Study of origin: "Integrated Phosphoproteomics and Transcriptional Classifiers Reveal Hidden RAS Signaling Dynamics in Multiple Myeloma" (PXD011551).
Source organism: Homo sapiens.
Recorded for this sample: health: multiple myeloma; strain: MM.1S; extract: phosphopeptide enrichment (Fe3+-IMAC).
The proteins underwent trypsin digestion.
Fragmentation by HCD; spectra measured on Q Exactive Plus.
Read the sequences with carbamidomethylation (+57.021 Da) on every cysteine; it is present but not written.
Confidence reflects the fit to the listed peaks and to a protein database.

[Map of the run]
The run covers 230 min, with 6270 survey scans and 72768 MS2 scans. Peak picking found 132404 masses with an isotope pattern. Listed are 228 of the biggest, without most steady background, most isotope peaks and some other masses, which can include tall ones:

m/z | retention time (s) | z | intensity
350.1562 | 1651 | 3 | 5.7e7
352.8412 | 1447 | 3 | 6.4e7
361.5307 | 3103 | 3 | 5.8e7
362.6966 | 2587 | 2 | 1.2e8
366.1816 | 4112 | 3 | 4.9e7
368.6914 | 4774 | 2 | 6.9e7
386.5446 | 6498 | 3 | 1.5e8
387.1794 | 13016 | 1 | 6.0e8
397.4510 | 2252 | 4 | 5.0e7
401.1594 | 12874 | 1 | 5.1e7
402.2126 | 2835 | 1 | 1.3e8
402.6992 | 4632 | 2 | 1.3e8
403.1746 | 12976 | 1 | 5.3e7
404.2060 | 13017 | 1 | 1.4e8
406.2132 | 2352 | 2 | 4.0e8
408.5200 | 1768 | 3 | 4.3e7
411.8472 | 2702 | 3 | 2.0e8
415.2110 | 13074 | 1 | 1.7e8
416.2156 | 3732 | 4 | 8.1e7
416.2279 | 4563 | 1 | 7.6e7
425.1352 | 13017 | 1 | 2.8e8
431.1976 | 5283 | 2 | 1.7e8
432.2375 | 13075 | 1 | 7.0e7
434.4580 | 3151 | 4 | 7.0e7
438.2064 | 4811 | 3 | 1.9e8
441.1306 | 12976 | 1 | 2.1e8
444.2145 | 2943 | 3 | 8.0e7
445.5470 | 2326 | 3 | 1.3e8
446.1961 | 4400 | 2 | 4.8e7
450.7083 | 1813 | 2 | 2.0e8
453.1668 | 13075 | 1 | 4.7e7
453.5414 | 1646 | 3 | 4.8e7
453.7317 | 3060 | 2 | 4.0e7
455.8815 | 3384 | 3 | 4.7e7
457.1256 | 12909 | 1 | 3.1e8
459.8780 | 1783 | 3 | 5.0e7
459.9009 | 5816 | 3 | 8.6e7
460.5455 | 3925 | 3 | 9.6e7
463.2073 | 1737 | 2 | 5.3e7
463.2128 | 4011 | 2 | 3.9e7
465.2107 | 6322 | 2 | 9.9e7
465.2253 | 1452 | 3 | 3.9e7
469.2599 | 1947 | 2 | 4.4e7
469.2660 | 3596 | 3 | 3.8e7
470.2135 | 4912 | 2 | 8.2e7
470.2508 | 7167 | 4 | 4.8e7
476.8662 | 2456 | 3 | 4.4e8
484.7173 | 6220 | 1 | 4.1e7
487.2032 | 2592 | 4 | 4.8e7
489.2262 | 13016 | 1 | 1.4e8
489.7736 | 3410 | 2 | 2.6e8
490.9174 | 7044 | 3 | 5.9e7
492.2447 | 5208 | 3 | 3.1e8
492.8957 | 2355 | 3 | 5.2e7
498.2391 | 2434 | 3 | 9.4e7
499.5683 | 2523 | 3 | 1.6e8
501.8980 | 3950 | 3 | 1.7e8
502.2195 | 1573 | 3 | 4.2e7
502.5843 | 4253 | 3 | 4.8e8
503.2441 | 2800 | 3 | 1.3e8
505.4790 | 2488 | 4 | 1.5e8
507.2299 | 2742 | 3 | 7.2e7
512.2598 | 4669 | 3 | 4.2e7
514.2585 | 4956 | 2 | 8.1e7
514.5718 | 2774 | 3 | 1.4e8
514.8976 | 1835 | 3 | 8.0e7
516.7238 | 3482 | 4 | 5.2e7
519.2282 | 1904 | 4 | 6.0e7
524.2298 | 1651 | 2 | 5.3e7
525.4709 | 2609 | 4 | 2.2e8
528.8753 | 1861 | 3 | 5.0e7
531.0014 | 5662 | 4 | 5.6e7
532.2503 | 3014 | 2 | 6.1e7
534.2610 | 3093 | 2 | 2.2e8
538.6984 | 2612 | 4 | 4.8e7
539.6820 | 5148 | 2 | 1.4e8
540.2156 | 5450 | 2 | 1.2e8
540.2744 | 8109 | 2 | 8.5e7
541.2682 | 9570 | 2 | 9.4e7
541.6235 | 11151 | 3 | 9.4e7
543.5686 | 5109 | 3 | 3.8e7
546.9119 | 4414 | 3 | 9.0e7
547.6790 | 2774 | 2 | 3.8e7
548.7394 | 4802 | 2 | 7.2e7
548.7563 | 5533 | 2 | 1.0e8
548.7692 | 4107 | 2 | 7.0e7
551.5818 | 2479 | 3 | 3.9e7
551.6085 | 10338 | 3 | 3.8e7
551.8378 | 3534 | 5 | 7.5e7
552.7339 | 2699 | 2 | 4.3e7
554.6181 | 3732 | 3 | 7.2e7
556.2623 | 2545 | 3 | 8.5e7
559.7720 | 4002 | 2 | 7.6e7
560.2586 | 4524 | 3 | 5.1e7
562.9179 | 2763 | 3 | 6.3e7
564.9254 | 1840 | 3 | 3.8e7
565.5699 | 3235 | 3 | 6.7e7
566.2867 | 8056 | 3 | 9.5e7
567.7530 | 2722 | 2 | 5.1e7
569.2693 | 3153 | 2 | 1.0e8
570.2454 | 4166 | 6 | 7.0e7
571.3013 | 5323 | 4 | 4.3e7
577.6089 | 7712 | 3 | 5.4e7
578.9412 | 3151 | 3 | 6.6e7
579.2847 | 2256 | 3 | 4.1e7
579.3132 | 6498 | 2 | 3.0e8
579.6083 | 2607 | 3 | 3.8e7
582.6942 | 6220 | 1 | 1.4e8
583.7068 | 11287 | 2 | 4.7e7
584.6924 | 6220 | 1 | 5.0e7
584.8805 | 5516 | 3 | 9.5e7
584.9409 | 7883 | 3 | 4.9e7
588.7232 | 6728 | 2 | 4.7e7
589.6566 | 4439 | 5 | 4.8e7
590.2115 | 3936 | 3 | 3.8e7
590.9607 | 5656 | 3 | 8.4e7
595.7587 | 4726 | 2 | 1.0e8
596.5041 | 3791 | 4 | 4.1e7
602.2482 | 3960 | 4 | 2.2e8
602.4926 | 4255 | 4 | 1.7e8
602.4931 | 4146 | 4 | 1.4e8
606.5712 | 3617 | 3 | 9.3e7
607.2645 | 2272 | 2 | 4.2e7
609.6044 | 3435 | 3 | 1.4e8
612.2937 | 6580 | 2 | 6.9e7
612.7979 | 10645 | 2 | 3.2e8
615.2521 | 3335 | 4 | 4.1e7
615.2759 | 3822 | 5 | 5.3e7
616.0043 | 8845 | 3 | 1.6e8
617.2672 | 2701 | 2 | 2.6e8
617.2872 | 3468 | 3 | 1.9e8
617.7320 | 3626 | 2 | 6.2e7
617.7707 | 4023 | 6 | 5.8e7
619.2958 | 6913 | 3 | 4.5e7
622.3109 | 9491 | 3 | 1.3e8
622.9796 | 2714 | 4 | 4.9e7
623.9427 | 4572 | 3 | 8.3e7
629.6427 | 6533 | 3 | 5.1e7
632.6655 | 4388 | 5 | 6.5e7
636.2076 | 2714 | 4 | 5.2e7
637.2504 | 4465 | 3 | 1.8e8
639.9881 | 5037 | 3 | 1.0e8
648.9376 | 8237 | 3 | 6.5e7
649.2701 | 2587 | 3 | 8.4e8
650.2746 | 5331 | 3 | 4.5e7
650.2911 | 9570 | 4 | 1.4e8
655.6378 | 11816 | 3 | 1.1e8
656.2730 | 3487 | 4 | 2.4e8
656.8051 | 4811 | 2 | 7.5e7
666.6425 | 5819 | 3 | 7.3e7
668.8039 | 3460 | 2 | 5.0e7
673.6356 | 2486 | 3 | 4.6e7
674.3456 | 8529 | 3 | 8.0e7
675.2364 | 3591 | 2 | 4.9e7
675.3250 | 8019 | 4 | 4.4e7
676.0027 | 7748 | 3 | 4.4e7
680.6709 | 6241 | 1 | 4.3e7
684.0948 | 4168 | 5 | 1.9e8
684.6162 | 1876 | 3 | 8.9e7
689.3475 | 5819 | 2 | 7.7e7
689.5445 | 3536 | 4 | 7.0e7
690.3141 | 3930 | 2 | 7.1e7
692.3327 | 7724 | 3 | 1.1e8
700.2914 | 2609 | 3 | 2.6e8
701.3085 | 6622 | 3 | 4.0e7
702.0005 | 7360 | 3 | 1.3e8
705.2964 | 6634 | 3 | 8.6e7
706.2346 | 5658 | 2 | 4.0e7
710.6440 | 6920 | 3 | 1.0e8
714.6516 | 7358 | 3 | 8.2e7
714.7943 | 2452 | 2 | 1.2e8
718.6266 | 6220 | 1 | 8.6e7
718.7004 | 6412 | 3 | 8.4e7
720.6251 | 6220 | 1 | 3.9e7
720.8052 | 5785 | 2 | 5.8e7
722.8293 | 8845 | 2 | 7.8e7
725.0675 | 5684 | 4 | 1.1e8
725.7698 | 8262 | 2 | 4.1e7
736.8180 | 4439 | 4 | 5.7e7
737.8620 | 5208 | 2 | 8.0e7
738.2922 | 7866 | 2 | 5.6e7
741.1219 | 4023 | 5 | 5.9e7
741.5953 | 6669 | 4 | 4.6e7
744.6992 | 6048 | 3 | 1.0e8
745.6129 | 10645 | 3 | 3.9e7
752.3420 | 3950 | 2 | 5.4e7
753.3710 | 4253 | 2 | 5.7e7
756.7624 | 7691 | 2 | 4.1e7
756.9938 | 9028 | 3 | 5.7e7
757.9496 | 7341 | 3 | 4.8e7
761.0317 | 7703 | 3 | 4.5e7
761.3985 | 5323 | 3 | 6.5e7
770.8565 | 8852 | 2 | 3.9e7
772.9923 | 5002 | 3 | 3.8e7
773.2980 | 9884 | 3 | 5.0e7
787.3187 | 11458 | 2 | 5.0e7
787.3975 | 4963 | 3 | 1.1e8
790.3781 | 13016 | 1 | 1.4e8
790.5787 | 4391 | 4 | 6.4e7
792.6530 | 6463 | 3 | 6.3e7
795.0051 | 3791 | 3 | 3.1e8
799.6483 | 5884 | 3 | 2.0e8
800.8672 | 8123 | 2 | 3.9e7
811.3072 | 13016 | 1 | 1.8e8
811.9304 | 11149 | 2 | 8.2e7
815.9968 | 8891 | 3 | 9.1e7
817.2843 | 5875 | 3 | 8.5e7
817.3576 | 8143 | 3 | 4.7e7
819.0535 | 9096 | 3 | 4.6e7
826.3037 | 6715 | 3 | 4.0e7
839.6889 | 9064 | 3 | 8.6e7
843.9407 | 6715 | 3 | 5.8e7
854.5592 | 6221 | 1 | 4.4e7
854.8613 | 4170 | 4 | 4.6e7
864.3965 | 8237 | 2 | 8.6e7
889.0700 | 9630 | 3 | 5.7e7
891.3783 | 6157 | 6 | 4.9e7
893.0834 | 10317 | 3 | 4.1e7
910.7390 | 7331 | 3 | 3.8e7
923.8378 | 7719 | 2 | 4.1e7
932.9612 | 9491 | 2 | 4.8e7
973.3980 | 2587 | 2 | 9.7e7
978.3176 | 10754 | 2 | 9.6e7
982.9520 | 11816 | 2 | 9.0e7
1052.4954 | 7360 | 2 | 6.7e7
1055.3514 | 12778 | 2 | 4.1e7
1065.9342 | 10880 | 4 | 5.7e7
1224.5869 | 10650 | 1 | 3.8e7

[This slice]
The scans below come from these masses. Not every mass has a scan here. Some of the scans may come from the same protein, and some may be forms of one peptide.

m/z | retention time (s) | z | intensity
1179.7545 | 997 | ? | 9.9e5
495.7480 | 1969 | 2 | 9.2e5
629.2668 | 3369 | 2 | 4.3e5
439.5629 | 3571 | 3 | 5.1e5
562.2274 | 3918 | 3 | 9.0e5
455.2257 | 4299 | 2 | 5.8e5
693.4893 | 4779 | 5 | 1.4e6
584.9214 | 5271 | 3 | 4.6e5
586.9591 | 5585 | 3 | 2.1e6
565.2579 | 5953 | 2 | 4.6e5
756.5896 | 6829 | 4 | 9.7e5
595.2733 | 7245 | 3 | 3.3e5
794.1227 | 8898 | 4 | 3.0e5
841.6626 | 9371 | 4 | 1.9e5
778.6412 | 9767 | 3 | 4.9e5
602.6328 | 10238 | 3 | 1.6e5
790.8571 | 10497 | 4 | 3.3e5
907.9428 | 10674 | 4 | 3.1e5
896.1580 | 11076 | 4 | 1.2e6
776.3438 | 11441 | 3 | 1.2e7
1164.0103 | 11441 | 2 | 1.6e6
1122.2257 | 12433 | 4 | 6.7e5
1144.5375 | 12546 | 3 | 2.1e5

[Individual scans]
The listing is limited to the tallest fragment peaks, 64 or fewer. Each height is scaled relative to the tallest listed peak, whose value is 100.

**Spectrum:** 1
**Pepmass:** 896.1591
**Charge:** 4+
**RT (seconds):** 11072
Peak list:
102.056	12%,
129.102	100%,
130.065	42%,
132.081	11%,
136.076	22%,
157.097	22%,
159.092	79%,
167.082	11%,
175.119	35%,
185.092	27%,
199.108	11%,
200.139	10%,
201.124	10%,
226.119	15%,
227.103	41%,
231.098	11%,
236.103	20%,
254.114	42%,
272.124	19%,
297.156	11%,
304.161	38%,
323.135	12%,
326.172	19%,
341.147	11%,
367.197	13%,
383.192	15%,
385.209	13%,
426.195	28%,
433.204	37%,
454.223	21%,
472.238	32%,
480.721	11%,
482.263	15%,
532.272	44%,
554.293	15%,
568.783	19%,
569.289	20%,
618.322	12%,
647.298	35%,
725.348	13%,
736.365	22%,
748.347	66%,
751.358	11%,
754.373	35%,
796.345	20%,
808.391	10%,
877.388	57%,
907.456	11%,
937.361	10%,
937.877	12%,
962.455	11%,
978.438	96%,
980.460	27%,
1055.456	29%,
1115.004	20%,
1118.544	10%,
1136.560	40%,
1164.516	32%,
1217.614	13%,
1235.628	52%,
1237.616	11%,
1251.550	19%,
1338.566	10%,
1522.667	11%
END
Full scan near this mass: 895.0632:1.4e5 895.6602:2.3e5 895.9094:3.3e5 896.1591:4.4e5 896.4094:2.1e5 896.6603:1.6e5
Candidate: EAKPGAAEPEVGVPSSLSPSS(+79.97)PSSSWTETDVEER selected as M+2
ID confidence: leaning
Other candidates: EAKPGAAEPEVGVPSSLS(+79.97)PSSPSSSWTETDVEER selected as M+2 (doubtful)
Positional isomers that this scan does not fully resolve.
Peak labels (best match): 102.056 -> a1 | 129.102 -> int VG-CO | 157.097 -> int VG | 159.092 -> imm(W) | 167.082 -> int PS-H2O | 175.119 -> y1 | 185.092 -> int PS | 199.108 -> int EP-CO | 200.139 -> int AK | 201.124 -> int SL | 226.119 -> int PGA | 227.103 -> int EP | 231.098 -> int TE | 254.114 -> int AAE-H2O | 272.124 -> int AAE | 297.156 -> int PGAA | 304.161 -> y2 | 326.172 -> int PEV | 383.192 -> int PEVG | 385.209 -> int EVGV | 426.195 -> int PGAAE | 433.204 -> y3 | 472.238 -> int PSSLS | 480.721 -> y8-H2O^2+ | 482.263 -> int PEVGV | 532.272 -> y4 | 554.293 -> b6 | 568.783 -> b12^2+ | 569.289 -> int PSSLSP | 618.322 -> b13^2+ | 647.298 -> y5 | 736.365 -> b8-H2O | 748.347 -> y6 | 754.373 -> b8 | 796.345 -> y14-H3PO4^2+ | 877.388 -> y7 | 962.455 -> b10-H2O | 978.438 -> y8 | 980.460 -> b10 | 1118.544 -> b12-H2O | 1136.560 -> b12 | 1164.516 -> y9 | 1217.614 -> b13-H2O | 1235.628 -> b13 | 1251.550 -> y10 | 1522.667 -> y13

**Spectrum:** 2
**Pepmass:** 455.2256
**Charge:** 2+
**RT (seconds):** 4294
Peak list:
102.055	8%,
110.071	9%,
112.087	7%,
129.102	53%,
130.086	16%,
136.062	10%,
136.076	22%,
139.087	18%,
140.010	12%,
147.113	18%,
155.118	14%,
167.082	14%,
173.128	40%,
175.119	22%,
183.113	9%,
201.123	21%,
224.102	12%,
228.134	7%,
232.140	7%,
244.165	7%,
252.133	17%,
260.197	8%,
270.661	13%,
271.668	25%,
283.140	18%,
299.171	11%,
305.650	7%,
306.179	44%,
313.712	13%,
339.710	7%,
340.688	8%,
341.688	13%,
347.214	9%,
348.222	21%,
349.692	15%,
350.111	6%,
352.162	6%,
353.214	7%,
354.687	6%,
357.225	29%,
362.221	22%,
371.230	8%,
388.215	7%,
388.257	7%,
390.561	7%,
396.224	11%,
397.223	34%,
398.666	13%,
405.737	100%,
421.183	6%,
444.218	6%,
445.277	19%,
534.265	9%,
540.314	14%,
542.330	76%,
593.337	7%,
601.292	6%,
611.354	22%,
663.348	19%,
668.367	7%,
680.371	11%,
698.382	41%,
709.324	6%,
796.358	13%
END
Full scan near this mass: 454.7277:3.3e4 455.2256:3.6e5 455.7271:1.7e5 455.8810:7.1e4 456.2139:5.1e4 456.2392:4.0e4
Candidate: LSS(+79.97)PGQLK
ID confidence: confident
Peak labels: 129.102 -> y1-H2O | 130.086 -> y1-NH3 | 147.113 -> y1 | 173.128 -> a2 | 183.113 -> b2-H2O | 201.123 -> b2 | 260.197 -> y2 | 271.668 -> y5^2+ | 283.140 -> int PGQ | 299.171 -> int GQL | 306.179 -> y6-H3PO4^2+ | 349.692 -> y7-H3PO4^2+ | 350.111 -> b3-H2O | 371.230 -> y3-NH3 | 388.257 -> y3 | 396.224 -> int PGQL | 445.277 -> y4 | 542.330 -> y5 | 611.354 -> y6-H3PO4 | 698.382 -> y7-H3PO4 | 709.324 -> y6 | 796.358 -> y7

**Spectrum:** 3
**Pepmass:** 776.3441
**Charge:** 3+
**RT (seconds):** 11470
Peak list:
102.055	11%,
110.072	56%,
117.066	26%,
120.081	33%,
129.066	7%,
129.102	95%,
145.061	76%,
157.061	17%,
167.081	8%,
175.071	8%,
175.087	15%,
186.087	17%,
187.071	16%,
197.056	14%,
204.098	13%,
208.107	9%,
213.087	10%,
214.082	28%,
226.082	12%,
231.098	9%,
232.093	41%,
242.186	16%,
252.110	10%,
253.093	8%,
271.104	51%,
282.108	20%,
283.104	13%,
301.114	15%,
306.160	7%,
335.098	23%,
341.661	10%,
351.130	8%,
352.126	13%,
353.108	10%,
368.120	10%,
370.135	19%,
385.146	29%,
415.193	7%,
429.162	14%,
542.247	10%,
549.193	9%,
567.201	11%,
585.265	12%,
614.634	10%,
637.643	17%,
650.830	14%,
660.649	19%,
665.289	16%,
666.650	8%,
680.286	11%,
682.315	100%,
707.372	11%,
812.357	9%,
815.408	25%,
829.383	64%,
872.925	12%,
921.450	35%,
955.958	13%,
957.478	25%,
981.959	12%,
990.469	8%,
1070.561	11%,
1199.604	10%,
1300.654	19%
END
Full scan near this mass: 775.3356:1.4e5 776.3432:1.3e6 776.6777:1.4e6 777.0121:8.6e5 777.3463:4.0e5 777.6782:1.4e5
Candidate: SGSSS(+79.97)PDSEITELKFPSINHD
ID confidence: fairly confident
Peak labels: 102.055 -> imm(E) | 110.072 -> imm(H) | 117.066 -> a2 | 120.081 -> imm(F) | 145.061 -> b2 | 157.061 -> int SS-H2O | 175.071 -> int SS | 204.098 -> a3 | 213.087 -> int PD | 214.082 -> b3-H2O | 231.098 -> int TE | 232.093 -> b3 | 242.186 -> int LK | 252.110 -> int NH | 253.093 -> y2-H2O | 271.104 -> y2 | 301.114 -> b4-H2O | 341.661 -> y6^2+ | 368.120 -> y3-NH3 | 385.146 -> y3 | 415.193 -> y7^2+ | 429.162 -> int PDSE | 542.247 -> int PDSEI | 585.265 -> y5 | 650.830 -> y11^2+ | 665.289 -> y6-NH3 | 682.315 -> y6 | 707.372 -> y12^2+ | 812.357 -> y7-NH3 | 815.408 -> y14^2+ | 829.383 -> y7 | 872.925 -> y15^2+ | 921.450 -> y16^2+ | 955.958 -> y17-H3PO4^2+ | 957.478 -> y8 | 1070.561 -> y9 | 1199.604 -> y10 | 1300.654 -> y11

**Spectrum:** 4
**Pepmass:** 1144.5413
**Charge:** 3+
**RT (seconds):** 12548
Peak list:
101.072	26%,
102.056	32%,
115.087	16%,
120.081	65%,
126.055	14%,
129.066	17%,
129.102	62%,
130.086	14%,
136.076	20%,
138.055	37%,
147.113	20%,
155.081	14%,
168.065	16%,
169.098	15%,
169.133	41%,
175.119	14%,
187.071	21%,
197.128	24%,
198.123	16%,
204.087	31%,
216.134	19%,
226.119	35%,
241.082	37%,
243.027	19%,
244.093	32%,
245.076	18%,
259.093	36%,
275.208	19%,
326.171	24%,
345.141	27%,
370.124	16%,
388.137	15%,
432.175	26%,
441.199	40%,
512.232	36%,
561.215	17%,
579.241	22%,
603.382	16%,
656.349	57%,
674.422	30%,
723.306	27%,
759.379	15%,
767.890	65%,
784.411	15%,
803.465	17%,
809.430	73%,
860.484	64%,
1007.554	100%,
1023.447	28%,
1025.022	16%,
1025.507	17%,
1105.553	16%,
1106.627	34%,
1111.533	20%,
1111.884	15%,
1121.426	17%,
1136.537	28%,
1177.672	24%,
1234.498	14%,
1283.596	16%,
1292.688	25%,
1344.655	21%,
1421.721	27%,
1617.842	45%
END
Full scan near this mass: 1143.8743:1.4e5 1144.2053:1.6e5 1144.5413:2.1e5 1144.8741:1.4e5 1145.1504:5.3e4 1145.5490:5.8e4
Candidate: KSS(+79.97)TGS(+79.97)ISNVLFSTQDPVEDAVFGEATNLKK selected as M+2
ID confidence: doubtful
Other candidates: KSS(+79.97)TGSIS(+79.97)NVLFSTQDPVEDAVFGEATNLKK selected as M+2 (doubtful); KS(+79.97)STGS(+79.97)ISNVLFSTQDPVEDAVFGEATNLKK selected as M+2 (doubtful); KS(+79.97)S(+79.97)TGSISNVLFSTQDPVEDAVFGEATNLKK selected as M+2 (doubtful)
Positional isomers that this scan does not fully resolve.
Peak labels (best match): 101.072 -> imm(Q) | 102.056 -> imm(E) | 120.081 -> imm(F) | 129.102 -> y1-H2O | 130.086 -> y1-NH3 | 147.113 -> y1 | 169.133 -> int PV-CO | 187.071 -> int DA | 197.128 -> int PV | 198.123 -> b2-H2O | 216.134 -> b2 | 244.093 -> int QD | 245.076 -> int ED | 275.208 -> y2 | 326.171 -> int PVE | 345.141 -> int TQD | 432.175 -> int STQD | 441.199 -> int DPVE | 512.232 -> b10-H3PO4^2+ | 561.215 -> b10^2+ | 603.382 -> y5 | 674.422 -> y6 | 723.306 -> b7-H3PO4 | 803.465 -> y7 | 809.430 -> y15^2+ | 860.484 -> y8 | 1007.554 -> y9 | 1023.447 -> b10-H3PO4 | 1025.022 -> y19^2+ | 1106.627 -> y10 | 1121.426 -> b10 | 1136.537 -> b11-H3PO4 | 1177.672 -> y11 | 1234.498 -> b11 | 1283.596 -> b12-H3PO4 | 1292.688 -> y12 | 1421.721 -> y13 | 1617.842 -> y15

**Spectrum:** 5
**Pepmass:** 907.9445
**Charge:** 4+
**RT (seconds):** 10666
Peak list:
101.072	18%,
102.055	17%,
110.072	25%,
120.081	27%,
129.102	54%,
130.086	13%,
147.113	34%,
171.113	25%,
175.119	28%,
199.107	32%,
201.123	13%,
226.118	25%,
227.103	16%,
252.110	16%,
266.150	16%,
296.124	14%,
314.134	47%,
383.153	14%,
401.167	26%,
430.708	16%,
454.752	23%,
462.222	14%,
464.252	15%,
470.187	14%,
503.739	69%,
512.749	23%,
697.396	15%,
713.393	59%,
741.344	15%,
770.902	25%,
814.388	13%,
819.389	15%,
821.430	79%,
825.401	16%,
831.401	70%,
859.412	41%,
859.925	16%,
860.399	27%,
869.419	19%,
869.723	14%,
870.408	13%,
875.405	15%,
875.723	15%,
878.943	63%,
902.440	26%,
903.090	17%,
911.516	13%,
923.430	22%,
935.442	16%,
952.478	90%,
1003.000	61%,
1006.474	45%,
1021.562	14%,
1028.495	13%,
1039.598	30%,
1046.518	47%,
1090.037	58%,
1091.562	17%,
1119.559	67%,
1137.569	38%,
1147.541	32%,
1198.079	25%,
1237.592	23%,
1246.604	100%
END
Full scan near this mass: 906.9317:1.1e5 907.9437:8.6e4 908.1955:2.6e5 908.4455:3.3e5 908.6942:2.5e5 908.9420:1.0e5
Candidate: T(+79.97)GLSRSLQTLPTDSSTFDTDTFCPPRPKPVAR
ID confidence: doubtful
Other candidates: TGLS(+79.97)RSLQTLPTDSSTFDTDTFCPPRPKPVAR (doubtful); TGLSRS(+79.97)LQTLPTDSSTFDTDTFCPPRPKPVAR (doubtful)
Positional isomers that this scan does not fully resolve.
Peak labels (best match): 101.072 -> imm(Q) | 120.081 -> imm(F) | 171.113 -> int GL | 175.119 -> y1 | 199.107 -> int PT | 201.123 -> int LS | 296.124 -> int PTD-H2O | 314.134 -> int PTD | 401.167 -> int PTDS | 462.222 -> b8^2+ | 503.739 -> b9-H2O^2+ | 512.749 -> b9^2+ | 697.396 -> b7-H3PO4 | 713.393 -> y12^2+ | 770.902 -> y13^2+ | 821.430 -> y14^2+ | 831.401 -> y22^3+ | 878.943 -> y15^2+ | 923.430 -> b8 | 952.478 -> y16^2+ | 1003.000 -> y17^2+ | 1006.474 -> b9-H2O | 1039.598 -> b10-H3PO4 | 1046.518 -> y18^2+ | 1090.037 -> y19^2+ | 1119.559 -> b10-H2O | 1137.569 -> b10 | 1147.541 -> y20^2+ | 1198.079 -> y21^2+ | 1237.592 -> y22-H2O^2+ | 1246.604 -> y22^2+

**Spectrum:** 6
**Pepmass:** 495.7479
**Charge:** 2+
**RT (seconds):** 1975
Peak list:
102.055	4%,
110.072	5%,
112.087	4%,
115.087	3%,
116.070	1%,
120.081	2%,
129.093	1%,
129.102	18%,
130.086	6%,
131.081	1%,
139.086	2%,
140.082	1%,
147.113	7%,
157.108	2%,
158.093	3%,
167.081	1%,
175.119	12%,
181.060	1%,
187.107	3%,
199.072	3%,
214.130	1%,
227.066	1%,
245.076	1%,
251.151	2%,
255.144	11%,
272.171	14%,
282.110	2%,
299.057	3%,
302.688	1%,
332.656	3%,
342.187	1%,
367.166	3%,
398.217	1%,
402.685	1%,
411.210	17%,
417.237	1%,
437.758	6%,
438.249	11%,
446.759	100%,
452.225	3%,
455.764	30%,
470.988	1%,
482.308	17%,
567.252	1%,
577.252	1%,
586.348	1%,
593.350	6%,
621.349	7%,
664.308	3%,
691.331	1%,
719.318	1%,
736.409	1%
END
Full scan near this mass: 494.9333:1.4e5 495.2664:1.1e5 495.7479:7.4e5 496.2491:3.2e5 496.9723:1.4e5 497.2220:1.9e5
Candidate: RGQS(+79.97)PLPR
ID confidence: confident
Peak labels: 112.087 -> imm(R-NH3) | 157.108 -> y1-H2O | 158.093 -> y1-NH3 | 175.119 -> y1 | 214.130 -> b2 | 255.144 -> y2-NH3 | 272.171 -> y2 | 342.187 -> b3 | 411.210 -> b4-H3PO4 | 446.759 -> precursor-H3PO4^2+ | 482.308 -> y4 | 621.349 -> b6-H3PO4 | 691.331 -> a6 | 719.318 -> b6 | 736.409 -> y7-H3PO4

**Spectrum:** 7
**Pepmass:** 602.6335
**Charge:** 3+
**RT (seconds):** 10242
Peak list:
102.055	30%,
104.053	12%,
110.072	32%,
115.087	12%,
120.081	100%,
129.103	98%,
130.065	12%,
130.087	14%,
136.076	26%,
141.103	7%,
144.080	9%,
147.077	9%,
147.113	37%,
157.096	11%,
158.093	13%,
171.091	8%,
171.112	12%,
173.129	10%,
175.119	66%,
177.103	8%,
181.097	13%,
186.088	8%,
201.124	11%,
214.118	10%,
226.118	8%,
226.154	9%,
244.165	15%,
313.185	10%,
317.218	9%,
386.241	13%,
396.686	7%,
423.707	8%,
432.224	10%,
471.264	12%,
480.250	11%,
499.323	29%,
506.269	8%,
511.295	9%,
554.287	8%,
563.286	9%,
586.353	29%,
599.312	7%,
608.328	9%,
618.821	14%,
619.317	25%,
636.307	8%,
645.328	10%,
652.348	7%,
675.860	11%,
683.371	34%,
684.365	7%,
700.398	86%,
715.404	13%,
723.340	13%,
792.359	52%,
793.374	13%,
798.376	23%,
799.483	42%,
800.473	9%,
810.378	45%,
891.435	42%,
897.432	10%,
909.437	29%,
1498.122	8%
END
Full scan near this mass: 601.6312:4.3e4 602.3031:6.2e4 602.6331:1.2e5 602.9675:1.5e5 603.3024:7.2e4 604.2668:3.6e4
Candidate: SSPHGSLGSVVNSLS(+79.97)GLK
ID confidence: fairly confident
Peak labels: 110.072 -> imm(H) | 129.103 -> y1-H2O | 130.087 -> y1-NH3 | 147.077 -> a2 | 147.113 -> y1 | 171.112 -> int LG | 173.129 -> int SL-CO | 201.124 -> int SL | 214.118 -> int VN | 313.185 -> int VVN | 317.218 -> y3 | 386.241 -> y4-H3PO4 | 396.686 -> b9-H2O^2+ | 499.323 -> y5-H3PO4 | 586.353 -> y6-H3PO4 | 618.821 -> y12-NH3^2+ | 700.398 -> y7-H3PO4 | 723.340 -> b8 | 792.359 -> b9-H2O | 798.376 -> y7 | 810.378 -> b9 | 891.435 -> b10-H2O | 909.437 -> b10

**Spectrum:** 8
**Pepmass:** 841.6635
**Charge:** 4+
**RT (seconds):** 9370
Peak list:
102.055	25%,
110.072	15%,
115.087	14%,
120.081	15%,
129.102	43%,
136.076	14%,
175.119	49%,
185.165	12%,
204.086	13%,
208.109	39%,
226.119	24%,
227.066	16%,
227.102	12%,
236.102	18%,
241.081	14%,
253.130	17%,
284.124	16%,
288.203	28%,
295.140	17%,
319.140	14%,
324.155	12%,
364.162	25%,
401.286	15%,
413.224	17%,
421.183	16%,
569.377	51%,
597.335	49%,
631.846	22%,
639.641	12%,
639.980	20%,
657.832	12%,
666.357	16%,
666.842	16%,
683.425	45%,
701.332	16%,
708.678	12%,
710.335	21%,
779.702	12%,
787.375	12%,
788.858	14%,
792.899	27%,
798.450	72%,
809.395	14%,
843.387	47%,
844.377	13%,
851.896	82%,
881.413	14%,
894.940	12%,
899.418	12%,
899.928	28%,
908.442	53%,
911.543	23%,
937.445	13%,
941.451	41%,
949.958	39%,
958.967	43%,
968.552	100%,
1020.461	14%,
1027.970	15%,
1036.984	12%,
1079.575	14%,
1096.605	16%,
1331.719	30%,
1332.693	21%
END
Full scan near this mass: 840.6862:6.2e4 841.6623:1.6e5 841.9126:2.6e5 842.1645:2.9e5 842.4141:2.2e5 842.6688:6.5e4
Candidate: QRQPPGTQQSHSSPGEITSS(+79.97)PQGLDNPALLR
ID confidence: fairly confident
Peak labels: 102.055 -> imm(E) | 110.072 -> imm(H) | 175.119 -> y1 | 226.119 -> int QP | 284.124 -> int PGE | 288.203 -> y2 | 401.286 -> y3 | 413.224 -> b3 | 569.377 -> y5 | 597.335 -> y11^2+ | 631.846 -> y12-H3PO4^2+ | 639.641 -> b18^3+ | 639.980 -> b18^3+ isotope | 657.832 -> b12-H2O^2+ | 683.425 -> y6 | 701.332 -> b13-H2O^2+ | 710.335 -> b13^2+ | 787.375 -> b15^2+ | 798.450 -> y7 | 843.387 -> b16-NH3^2+ | 851.896 -> b16^2+ | 899.418 -> b17-H2O^2+ | 899.928 -> b17-NH3^2+ | 908.442 -> b17^2+ | 911.543 -> y8 | 949.958 -> b18-H2O^2+ | 958.967 -> b18^2+ | 968.552 -> y9 | 1036.984 -> b20-H3PO4^2+ | 1079.575 -> y10-NH3 | 1096.605 -> y10

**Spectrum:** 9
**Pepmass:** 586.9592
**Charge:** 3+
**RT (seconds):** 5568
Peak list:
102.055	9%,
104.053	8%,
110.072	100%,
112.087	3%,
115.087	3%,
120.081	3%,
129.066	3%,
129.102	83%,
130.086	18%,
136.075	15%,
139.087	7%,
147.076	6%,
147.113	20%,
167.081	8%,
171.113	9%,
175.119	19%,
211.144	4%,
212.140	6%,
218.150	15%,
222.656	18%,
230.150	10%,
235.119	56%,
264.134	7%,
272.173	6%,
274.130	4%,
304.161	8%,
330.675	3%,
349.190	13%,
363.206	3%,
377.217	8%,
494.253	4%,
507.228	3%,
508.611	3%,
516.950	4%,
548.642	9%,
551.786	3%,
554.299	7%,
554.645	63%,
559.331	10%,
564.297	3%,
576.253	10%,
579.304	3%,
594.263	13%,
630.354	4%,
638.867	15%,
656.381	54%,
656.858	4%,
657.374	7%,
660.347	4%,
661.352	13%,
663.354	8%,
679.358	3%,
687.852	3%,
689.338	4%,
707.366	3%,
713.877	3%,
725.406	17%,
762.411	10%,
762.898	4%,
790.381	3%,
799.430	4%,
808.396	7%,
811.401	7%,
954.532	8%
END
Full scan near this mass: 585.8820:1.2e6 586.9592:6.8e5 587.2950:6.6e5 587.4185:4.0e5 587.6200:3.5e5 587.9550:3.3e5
Candidate: HPTGNSITKS(+79.97)PPLMAK
ID confidence: confident
Peak labels: 104.053 -> imm(M) | 110.072 -> imm(H) | 129.102 -> y1-H2O | 130.086 -> y1-NH3 | 147.113 -> y1 | 211.144 -> int PL | 212.140 -> int TK-H2O | 218.150 -> y2 | 230.150 -> int TK | 235.119 -> b2 | 349.190 -> y3 | 363.206 -> y7-H3PO4^2+ | 507.228 -> b5 | 551.786 -> b11-H3PO4^2+ | 554.299 -> precursor-H3PO4^3+ | 559.331 -> y5 | 576.253 -> b6-H2O | 594.263 -> b6 | 656.381 -> y6 | 656.858 -> b13-H3PO4^2+ | 689.338 -> b7-H2O | 725.406 -> y7-H3PO4 | 762.411 -> y15-H3PO4^2+ | 790.381 -> b8-H2O | 808.396 -> b8 | 811.401 -> y15^2+

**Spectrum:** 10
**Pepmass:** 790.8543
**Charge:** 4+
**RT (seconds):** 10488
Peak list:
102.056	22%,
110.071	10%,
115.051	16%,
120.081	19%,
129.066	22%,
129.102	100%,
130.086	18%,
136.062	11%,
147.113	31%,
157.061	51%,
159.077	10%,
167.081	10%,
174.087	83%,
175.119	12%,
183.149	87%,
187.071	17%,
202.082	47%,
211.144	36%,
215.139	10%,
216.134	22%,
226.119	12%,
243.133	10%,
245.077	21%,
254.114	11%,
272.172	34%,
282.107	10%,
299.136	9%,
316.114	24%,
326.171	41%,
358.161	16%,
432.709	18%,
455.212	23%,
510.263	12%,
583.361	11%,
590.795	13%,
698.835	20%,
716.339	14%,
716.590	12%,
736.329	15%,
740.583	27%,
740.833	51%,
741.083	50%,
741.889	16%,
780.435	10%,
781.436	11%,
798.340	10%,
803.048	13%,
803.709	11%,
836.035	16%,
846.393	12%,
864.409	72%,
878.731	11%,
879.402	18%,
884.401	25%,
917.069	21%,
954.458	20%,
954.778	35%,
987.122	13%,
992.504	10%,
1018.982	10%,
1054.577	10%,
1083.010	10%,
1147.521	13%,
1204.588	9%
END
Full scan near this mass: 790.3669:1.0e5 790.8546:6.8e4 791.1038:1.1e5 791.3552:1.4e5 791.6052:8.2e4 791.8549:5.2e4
Candidate: NSPLDELEEGEIRS(+79.97)DSETSKPQESFEK
ID confidence: fairly confident
Other candidates: NSPLDELEEGEIRSDS(+79.97)ETSKPQESFEK (doubtful)
Positional isomers that this scan does not fully resolve.
Peak labels (best match): 102.056 -> imm(E) | 120.081 -> imm(F) | 129.102 -> y1-H2O | 130.086 -> y1-NH3 | 147.113 -> y1 | 174.087 -> a2 | 202.082 -> b2 | 282.107 -> b3-NH3 | 299.136 -> b3 | 316.114 -> int EEG | 326.171 -> int PLD | 358.161 -> int LDE | 432.709 -> y7^2+ | 455.212 -> int PLDE | 510.263 -> y4 | 590.795 -> y10^2+ | 698.835 -> y12^2+ | 740.583 -> y25^4+ | 740.833 -> y25^4+ isotope | 741.083 -> y25^4+ 2nd isotope | 846.393 -> y7-H2O | 864.409 -> y7 | 878.731 -> y22^3+ | 917.069 -> y23^3+ | 987.122 -> y25^3+ | 992.504 -> y8 | 1083.010 -> y19-H3PO4^2+ | 1147.521 -> y20-H3PO4^2+

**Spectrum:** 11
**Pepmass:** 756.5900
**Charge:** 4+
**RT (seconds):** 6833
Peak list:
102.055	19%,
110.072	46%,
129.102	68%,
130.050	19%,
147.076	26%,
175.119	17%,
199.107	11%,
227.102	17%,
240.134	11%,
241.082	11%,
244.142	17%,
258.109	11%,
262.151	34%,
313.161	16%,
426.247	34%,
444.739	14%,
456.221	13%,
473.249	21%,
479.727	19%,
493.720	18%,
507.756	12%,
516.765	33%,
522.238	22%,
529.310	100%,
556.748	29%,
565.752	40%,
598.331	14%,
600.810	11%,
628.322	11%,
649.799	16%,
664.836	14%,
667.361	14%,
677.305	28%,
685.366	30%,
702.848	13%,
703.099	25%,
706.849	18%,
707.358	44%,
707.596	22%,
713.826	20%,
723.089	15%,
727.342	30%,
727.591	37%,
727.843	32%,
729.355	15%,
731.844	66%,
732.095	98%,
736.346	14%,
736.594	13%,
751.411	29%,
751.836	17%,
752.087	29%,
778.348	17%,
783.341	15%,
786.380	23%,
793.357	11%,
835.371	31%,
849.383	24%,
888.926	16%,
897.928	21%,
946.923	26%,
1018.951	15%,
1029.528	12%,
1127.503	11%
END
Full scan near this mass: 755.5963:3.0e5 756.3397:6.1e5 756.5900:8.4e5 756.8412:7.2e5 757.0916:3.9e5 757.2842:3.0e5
Candidate: RSS(+79.97)LPLDHGSPAQENPESEKSS(+79.97)PAVSR selected as M+1
ID confidence: leaning
Other candidates: RS(+79.97)SLPLDHGSPAQENPESEKSS(+79.97)PAVSR selected as M+1 (doubtful)
Positional isomers that this scan does not fully resolve.
Peak labels (best match): 102.055 -> imm(E) | 110.072 -> imm(H) | 175.119 -> y1 | 199.107 -> int PE-CO | 227.102 -> int PE | 244.142 -> b2 | 258.109 -> int QE | 262.151 -> y2 | 313.161 -> b3-H3PO4 | 426.247 -> b4-H3PO4 | 444.739 -> b8-H3PO4^2+ | 456.221 -> y8^2+ | 473.249 -> b9-H3PO4^2+ | 516.765 -> b10-H3PO4^2+ | 522.238 -> b9^2+ | 529.310 -> y5 | 556.748 -> b10-H2O^2+ | 565.752 -> b10^2+ | 598.331 -> y6-H3PO4 | 600.810 -> b12-H3PO4^2+ | 628.322 -> y12-H3PO4^2+ | 649.799 -> b12^2+ | 664.836 -> b13-H3PO4^2+ | 677.305 -> y12^2+ | 685.366 -> y7-H3PO4 | 713.826 -> b13^2+ | 729.355 -> b14-H3PO4^2+ | 731.844 -> precursor-H3PO4^4+ | 732.095 -> precursor-H3PO4^4+ isotope | 751.411 -> b7-H3PO4 | 751.836 -> precursor-H2O^4+ | 752.087 -> precursor-NH3^4+ | 778.348 -> b14^2+ | 783.341 -> y7 | 786.380 -> b15-H3PO4^2+ | 835.371 -> b15^2+ | 849.383 -> b7 | 897.928 -> y17-H3PO4^2+ | 946.923 -> y17^2+ | 1018.951 -> y19^2+ | 1029.528 -> y10-H3PO4 | 1127.503 -> y10

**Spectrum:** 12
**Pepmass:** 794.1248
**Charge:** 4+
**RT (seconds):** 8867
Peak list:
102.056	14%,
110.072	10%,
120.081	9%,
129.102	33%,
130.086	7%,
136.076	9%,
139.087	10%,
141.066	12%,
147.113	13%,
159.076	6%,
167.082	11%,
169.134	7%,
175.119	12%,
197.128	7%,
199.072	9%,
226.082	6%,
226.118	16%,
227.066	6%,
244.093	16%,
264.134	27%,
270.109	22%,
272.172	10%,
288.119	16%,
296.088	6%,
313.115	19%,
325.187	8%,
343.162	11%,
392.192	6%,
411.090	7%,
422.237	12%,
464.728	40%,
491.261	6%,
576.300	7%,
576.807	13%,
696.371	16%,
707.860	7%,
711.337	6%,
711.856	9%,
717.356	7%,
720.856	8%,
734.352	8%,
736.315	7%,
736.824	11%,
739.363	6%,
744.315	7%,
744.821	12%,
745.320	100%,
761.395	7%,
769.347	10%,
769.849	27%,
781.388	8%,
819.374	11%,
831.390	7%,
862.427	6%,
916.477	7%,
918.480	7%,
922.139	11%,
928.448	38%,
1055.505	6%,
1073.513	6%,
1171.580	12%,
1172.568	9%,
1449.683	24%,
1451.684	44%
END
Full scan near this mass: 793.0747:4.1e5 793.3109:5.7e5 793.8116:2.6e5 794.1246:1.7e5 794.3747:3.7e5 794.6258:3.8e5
Candidate: NES(+79.97)PPQVPVYNNSHKDVFLPNSAHSTSK
ID confidence: fairly confident
Peak labels: 102.056 -> imm(E) | 110.072 -> imm(H) | 120.081 -> imm(F) | 129.102 -> y1-H2O | 130.086 -> y1-NH3 | 136.076 -> imm(Y) | 147.113 -> y1 | 226.082 -> b2-H2O | 227.066 -> b2-NH3 | 244.093 -> b2 | 313.115 -> b3-H3PO4 | 325.187 -> int PQV | 411.090 -> b3 | 422.237 -> int PPQV | 464.728 -> y9^2+ | 717.356 -> y7 | 734.352 -> b7-H3PO4 | 781.388 -> y21^3+ | 831.390 -> y8 | 928.448 -> y9 | 1073.513 -> y19^2+ | 1171.580 -> y21^2+

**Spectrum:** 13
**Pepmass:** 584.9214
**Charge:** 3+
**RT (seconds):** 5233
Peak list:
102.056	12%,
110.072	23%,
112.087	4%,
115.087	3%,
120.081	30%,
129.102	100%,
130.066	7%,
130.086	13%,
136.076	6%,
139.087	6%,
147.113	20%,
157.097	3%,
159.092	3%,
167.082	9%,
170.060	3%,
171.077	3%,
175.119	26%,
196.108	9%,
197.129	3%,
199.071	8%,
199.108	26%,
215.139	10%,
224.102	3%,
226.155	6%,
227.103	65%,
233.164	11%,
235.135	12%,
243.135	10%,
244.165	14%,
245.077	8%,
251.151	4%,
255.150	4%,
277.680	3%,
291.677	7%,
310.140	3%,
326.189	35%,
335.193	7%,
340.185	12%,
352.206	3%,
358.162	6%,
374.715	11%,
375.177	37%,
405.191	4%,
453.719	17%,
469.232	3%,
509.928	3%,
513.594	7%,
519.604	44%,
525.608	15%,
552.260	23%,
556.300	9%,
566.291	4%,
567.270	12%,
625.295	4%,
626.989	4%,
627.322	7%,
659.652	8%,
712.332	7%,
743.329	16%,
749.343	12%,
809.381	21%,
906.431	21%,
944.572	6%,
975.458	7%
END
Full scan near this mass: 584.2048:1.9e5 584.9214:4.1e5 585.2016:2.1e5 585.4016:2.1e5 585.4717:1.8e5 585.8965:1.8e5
Candidate: RRSS(+79.97)LS(+79.97)PPSSAYER
ID confidence: tentative
Other candidates: RRS(+79.97)SLS(+79.97)PPSSAYER (tentative)
Positional isomers that this scan does not fully resolve.
Peak labels (best match): 102.056 -> imm(E) | 112.087 -> imm(R-NH3) | 136.076 -> imm(Y) | 175.119 -> y1 | 235.135 -> b4-H3PO4^2+ | 291.677 -> b5-H3PO4^2+ | 375.177 -> b6-H3PO4^2+ | 405.191 -> y7^2+ | 453.719 -> y8^2+ | 552.260 -> precursor-H3PO4^3+ | 625.295 -> y5 | 712.332 -> y6 | 749.343 -> b6-H3PO4 | 809.381 -> y7 | 906.431 -> y8 | 975.458 -> y9-H3PO4

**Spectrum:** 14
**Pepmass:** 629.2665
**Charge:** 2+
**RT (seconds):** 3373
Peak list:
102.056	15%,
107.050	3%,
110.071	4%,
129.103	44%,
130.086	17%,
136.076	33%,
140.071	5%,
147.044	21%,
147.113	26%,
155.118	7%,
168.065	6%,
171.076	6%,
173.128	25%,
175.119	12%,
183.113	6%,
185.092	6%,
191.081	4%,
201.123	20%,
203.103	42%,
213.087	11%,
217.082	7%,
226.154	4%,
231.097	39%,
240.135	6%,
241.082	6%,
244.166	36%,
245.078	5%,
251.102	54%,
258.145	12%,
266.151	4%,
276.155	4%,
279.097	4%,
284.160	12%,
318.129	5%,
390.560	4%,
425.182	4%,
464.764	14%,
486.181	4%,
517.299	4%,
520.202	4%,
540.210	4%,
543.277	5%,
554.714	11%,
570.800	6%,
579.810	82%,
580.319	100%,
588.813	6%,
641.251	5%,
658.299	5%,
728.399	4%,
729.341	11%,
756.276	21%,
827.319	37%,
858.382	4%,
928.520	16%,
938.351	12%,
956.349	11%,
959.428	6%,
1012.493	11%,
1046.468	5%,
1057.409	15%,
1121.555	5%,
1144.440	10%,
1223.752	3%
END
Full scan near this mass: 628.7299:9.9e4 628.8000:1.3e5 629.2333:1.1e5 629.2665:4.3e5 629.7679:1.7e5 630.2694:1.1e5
Candidate: LSTEADTDT(+79.97)PK
ID confidence: confident
Peak labels: 102.056 -> imm(E) | 129.103 -> y1-H2O | 130.086 -> y1-NH3 | 147.113 -> y1 | 173.128 -> a2 | 183.113 -> b2-H2O | 201.123 -> b2 | 226.154 -> y2-H2O | 244.166 -> y2 | 284.160 -> b3-H2O | 318.129 -> int STE | 425.182 -> y3 | 520.202 -> y9-H2O^2+ | 540.210 -> y4 | 543.277 -> y5-H3PO4 | 641.251 -> y5 | 658.299 -> y6-H3PO4 | 729.341 -> y7-H3PO4 | 756.276 -> y6 | 827.319 -> y7 | 858.382 -> y8-H3PO4 | 938.351 -> y8-H2O | 956.349 -> y8 | 959.428 -> y9-H3PO4 | 1046.468 -> y10-H3PO4 | 1057.409 -> y9 | 1144.440 -> y10

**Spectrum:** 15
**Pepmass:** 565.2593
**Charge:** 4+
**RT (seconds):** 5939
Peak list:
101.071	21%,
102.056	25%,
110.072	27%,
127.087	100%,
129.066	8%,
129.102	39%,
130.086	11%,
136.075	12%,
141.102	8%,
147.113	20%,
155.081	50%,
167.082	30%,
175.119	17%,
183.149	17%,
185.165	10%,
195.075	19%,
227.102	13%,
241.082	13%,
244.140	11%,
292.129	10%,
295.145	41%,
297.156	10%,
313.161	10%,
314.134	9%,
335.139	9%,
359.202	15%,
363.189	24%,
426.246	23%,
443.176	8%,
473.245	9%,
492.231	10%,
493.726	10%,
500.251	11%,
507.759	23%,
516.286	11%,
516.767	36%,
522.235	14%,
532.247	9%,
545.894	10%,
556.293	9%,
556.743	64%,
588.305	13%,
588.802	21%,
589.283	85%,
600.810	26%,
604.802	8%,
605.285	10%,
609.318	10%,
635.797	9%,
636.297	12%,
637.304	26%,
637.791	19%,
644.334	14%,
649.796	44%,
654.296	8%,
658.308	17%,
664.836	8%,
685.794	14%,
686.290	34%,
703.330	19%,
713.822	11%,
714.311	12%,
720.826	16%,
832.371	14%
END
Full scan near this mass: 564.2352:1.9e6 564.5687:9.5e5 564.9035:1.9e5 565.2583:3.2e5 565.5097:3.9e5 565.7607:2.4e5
Candidate: RSS(+79.97)LPLDHGSPAQENPESEK
ID confidence: fairly confident
Other candidates: RS(+79.97)SLPLDHGSPAQENPESEK (doubtful)
Positional isomers that this scan does not fully resolve.
Peak labels (best match): 101.071 -> imm(Q) | 102.056 -> imm(E) | 110.072 -> imm(H) | 129.102 -> y1-H2O | 130.086 -> y1-NH3 | 147.113 -> y1 | 227.102 -> int PE | 244.140 -> b2 | 295.145 -> y5^2+ | 297.156 -> int PAQ | 313.161 -> b3-H3PO4 | 314.134 -> int PES | 363.189 -> y3 | 426.246 -> b4-H3PO4 | 443.176 -> int PESE | 473.245 -> b9-H3PO4^2+ | 492.231 -> y4 | 493.726 -> b8^2+ | 516.767 -> b10-H3PO4^2+ | 522.235 -> b9^2+ | 556.743 -> b10-H2O^2+ | 589.283 -> y5 | 600.810 -> b12-H3PO4^2+ | 649.796 -> b12^2+ | 664.836 -> b13-H3PO4^2+ | 686.290 -> y6-NH3 | 703.330 -> y6 | 713.822 -> b13^2+ | 832.371 -> y7

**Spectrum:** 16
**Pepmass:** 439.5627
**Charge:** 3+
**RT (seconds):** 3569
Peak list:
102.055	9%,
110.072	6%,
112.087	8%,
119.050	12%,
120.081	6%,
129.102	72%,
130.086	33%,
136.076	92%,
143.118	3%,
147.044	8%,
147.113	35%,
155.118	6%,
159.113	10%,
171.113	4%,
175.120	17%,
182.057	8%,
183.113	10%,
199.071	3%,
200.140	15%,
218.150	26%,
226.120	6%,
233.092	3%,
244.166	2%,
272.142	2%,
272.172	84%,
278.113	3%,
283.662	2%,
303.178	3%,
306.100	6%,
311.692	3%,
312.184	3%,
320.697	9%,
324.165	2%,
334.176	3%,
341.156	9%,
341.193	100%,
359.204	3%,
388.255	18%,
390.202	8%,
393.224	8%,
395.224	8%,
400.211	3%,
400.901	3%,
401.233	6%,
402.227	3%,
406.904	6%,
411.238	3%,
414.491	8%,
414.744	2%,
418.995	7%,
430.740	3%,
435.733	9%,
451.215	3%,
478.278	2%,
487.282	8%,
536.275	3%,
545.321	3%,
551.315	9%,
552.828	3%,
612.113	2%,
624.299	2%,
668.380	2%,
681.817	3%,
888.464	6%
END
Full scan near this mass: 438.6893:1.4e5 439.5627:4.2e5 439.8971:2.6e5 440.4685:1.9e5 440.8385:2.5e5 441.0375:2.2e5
Candidate: NKRSS(+79.97)LYGIAK
ID confidence: tentative
Other candidates: NKRS(+79.97)SLYGIAK (doubtful)
Positional isomers that this scan does not fully resolve.
Peak labels (best match): 112.087 -> imm(R-NH3) | 129.102 -> y1-H2O | 130.086 -> y1-NH3 | 136.076 -> imm(Y) | 147.113 -> y1 | 200.140 -> y2-H2O | 218.150 -> y2 | 226.120 -> b2-NH3 | 334.176 -> int LYG | 388.255 -> y4 | 406.904 -> precursor-H3PO4^3+ | 451.215 -> y8-NH3^2+ | 551.315 -> y5 | 552.828 -> y10-H3PO4^2+ | 668.380 -> b6-H3PO4 | 888.464 -> b8-H3PO4

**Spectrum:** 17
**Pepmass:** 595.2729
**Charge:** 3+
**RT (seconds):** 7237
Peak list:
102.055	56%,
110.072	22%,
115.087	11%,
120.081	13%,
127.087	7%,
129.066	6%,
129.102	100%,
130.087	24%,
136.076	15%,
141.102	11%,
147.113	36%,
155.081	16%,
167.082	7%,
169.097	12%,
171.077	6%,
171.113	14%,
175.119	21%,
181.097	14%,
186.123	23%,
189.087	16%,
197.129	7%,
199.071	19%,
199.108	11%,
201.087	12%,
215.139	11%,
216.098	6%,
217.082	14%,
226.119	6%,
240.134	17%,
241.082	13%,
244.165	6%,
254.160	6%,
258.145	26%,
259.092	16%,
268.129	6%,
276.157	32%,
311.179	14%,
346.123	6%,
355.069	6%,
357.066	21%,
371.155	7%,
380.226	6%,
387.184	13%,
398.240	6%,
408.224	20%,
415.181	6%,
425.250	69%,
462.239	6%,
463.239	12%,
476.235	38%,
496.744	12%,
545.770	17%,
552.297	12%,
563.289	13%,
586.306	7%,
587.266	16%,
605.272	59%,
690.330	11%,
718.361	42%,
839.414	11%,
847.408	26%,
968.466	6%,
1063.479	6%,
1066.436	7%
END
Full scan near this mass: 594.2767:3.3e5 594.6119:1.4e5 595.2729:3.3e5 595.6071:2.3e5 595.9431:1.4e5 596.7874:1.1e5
Candidate: KNS(+79.97)IPTSEEIEAEEK
ID confidence: fairly confident
Other candidates: KNSIPT(+79.97)SEEIEAEEK (doubtful)
Positional isomers that this scan does not fully resolve.
Peak labels (best match): 102.055 -> imm(E) | 129.102 -> y1-H2O | 130.087 -> y1-NH3 | 147.113 -> y1 | 226.119 -> b2-NH3 | 258.145 -> y2-H2O | 276.157 -> y2 | 346.123 -> int SEE | 387.184 -> y3-H2O | 415.181 -> int PTSE | 425.250 -> b4-H3PO4 | 476.235 -> y4 | 587.266 -> y5-H2O | 605.272 -> y5 | 718.361 -> y6 | 839.414 -> b8-H3PO4 | 847.408 -> y7 | 968.466 -> b9-H3PO4 | 1063.479 -> y9 | 1066.436 -> b9

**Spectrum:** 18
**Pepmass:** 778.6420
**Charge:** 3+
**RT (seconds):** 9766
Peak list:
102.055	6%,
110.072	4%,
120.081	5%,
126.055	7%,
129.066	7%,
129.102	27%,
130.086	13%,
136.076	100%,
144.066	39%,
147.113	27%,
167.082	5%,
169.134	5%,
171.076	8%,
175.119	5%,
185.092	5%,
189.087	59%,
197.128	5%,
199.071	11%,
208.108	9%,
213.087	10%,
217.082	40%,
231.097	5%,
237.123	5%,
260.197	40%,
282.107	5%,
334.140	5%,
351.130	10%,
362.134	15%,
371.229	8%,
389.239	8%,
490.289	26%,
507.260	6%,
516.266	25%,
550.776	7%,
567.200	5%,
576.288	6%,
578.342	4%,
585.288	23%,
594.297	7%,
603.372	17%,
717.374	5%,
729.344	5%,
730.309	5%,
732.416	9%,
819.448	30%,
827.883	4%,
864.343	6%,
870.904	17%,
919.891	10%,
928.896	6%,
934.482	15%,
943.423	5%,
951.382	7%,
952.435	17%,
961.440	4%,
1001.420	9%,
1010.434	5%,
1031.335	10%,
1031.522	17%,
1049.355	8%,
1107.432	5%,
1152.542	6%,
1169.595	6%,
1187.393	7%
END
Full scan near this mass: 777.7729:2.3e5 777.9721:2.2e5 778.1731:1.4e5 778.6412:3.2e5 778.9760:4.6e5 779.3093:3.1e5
Candidate: DTYSDRS(+79.97)GSSS(+79.97)PDSEITELK
ID confidence: leaning
Other candidates: DTYS(+79.97)DRSGSSS(+79.97)PDSEITELK (doubtful); DTYSDRSGS(+79.97)SS(+79.97)PDSEITELK (doubtful)
Positional isomers that this scan does not fully resolve.
Peak labels (best match): 102.055 -> imm(E) | 129.102 -> y1-H2O | 130.086 -> y1-NH3 | 136.076 -> imm(Y) | 147.113 -> y1 | 185.092 -> int PD-CO | 189.087 -> a2 | 199.071 -> b2-H2O | 213.087 -> int PD | 217.082 -> b2 | 231.097 -> int TE | 260.197 -> y2 | 362.134 -> b3-H2O | 371.229 -> y3-H2O | 389.239 -> y3 | 490.289 -> y4 | 507.260 -> y9-H2O^2+ | 516.266 -> y9^2+ | 550.776 -> y10-H3PO4^2+ | 594.297 -> y11-H3PO4^2+ | 603.372 -> y5 | 732.416 -> y6 | 819.448 -> y7 | 864.343 -> b8-H3PO4 | 928.896 -> y17-H3PO4^2+ | 934.482 -> y8 | 951.382 -> b9-H3PO4 | 1010.434 -> y18-H3PO4^2+ | 1031.335 -> b9-H2O | 1031.522 -> y9 | 1049.355 -> b9

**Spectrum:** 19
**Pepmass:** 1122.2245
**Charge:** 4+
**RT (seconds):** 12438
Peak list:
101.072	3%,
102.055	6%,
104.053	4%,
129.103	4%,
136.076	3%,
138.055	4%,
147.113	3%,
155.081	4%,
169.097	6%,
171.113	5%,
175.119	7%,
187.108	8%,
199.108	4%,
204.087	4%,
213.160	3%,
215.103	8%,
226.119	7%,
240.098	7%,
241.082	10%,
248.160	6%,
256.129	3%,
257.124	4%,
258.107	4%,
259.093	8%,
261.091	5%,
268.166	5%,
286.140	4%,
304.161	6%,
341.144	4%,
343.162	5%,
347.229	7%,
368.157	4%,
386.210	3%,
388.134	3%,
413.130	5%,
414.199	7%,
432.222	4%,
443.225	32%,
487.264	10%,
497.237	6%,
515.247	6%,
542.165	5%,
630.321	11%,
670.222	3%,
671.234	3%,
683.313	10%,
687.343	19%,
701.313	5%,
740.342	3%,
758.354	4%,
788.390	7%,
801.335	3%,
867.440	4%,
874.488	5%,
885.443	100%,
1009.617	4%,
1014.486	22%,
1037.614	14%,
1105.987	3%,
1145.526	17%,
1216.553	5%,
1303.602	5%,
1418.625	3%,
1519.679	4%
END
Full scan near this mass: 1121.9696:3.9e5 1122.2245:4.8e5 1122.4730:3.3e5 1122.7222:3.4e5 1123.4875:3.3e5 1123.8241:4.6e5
Candidate: QAAEDAFLVINEQEESTENCWNCGRKASETCS(+79.97)GCNIAR selected as M+1
ID confidence: doubtful
Other candidates: QAAEDAFLVINEQEESTENCWNCGRKAS(+79.97)ETCSGCNIAR selected as M+1 (doubtful); QAAEDAFLVINEQEES(+79.97)TENCWNCGRKASETCSGCNIAR selected as M+1 (doubtful); QAAEDAFLVINEQEESTENCWNCGRKASET(+79.97)CSGCNIAR selected as M+1 (doubtful)
Positional isomers that this scan does not fully resolve.
Peak labels (best match): 101.072 -> a1 | 102.055 -> imm(E) | 175.119 -> y1

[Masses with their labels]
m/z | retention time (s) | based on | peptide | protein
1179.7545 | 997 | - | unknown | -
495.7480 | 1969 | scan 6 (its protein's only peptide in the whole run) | RGQS(+79.97)PLPR | USB1 (rests on one peptide)
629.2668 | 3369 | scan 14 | LSTEADTDT(+79.97)PK | SETD2
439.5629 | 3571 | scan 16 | NKRSS(+79.97)LYGIAK (site uncertain) | DENND4C
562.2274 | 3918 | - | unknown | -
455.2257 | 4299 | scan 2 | LSS(+79.97)PGQLK | BARX2
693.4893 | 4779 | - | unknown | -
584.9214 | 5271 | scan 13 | RRSS(+79.97)LS(+79.97)PPSSAYER (site uncertain) | SETD2
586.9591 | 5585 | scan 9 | HPTGNSITKS(+79.97)PPLMAK | DENND4C
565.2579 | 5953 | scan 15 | RSS(+79.97)LPLDHGSPAQENPESEK (site uncertain) | DENND4C
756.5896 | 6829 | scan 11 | RSS(+79.97)LPLDHGSPAQENPESEKSS(+79.97)PAVSR selected as M+1 (site uncertain) | DENND4C
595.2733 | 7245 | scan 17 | KNS(+79.97)IPTSEEIEAEEK (site uncertain) | BARX2
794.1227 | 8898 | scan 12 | NES(+79.97)PPQVPVYNNSHKDVFLPNSAHSTSK | CASP8AP2
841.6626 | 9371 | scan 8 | QRQPPGTQQSHSSPGEITSS(+79.97)PQGLDNPALLR | DDI2
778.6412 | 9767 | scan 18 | DTYSDRS(+79.97)GSSS(+79.97)PDSEITELK (site uncertain) | CTPS1
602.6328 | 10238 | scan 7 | SSPHGSLGSVVNSLS(+79.97)GLK | DENND4C
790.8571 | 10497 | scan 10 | NSPLDELEEGEIRS(+79.97)DSETSKPQESFEK (site uncertain) | CASP8AP2
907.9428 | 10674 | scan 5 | T(+79.97)GLSRSLQTLPTDSSTFDTDTFCPPRPKPVAR (site uncertain) | MIEF1
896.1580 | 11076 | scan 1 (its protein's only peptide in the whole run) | EAKPGAAEPEVGVPSSLSPSS(+79.97)PSSSWTETDVEER selected as M+2 (site uncertain) | PDE12 (rests on one peptide)
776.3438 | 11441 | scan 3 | SGSSS(+79.97)PDSEITELKFPSINHD | CTPS1
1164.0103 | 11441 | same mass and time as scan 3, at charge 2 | SGSSS(+79.97)PDSEITELKFPSINHD | CTPS1
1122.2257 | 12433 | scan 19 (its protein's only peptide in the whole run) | QAAEDAFLVINEQEESTENCWNCGRKASETCS(+79.97)GCNIAR selected as M+1 (only a guess) | CBFA2T2, if the peptide is right (rests on one peptide)
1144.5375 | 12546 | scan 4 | KSS(+79.97)TGS(+79.97)ISNVLFSTQDPVEDAVFGEATNLKK selected as M+2 (only a guess) | DENND4C, if the peptide is right

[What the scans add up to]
- Scans 2 and 17: 2 peptides of Homeobox protein BarH-like 2 (BARX2, Q9UMQ3). These scans cover residues 9-16 and 209-223 of its 279 residues.
- Scans 3 and 18: 2 peptides of CTP synthase 1 (CTPS1, P17812). These scans cover residues 565-591 of its 591 residues.
- Scans 7, 9, 11, 15 and 16: 5 peptides of DENN domain-containing protein 4C (DENND4C, Q5VZ89). These scans cover residues 732-747, 1180-1190, 1276-1302 and 1332-1349 of its 1909 residues. Scan 4 may belong here too.
- Scans 10 and 12: 2 peptides of CASP8-associated protein 2 (CASP8AP2, Q9UKL3). These scans cover residues 873-900 and 927-953 of its 1982 residues.
- Scans 13 and 14: 2 peptides of Histone-lysine N-methyltransferase SETD2 (SETD2, Q9BYW2). These scans cover residues 1864-1874 and 2077-2090 of its 2564 residues.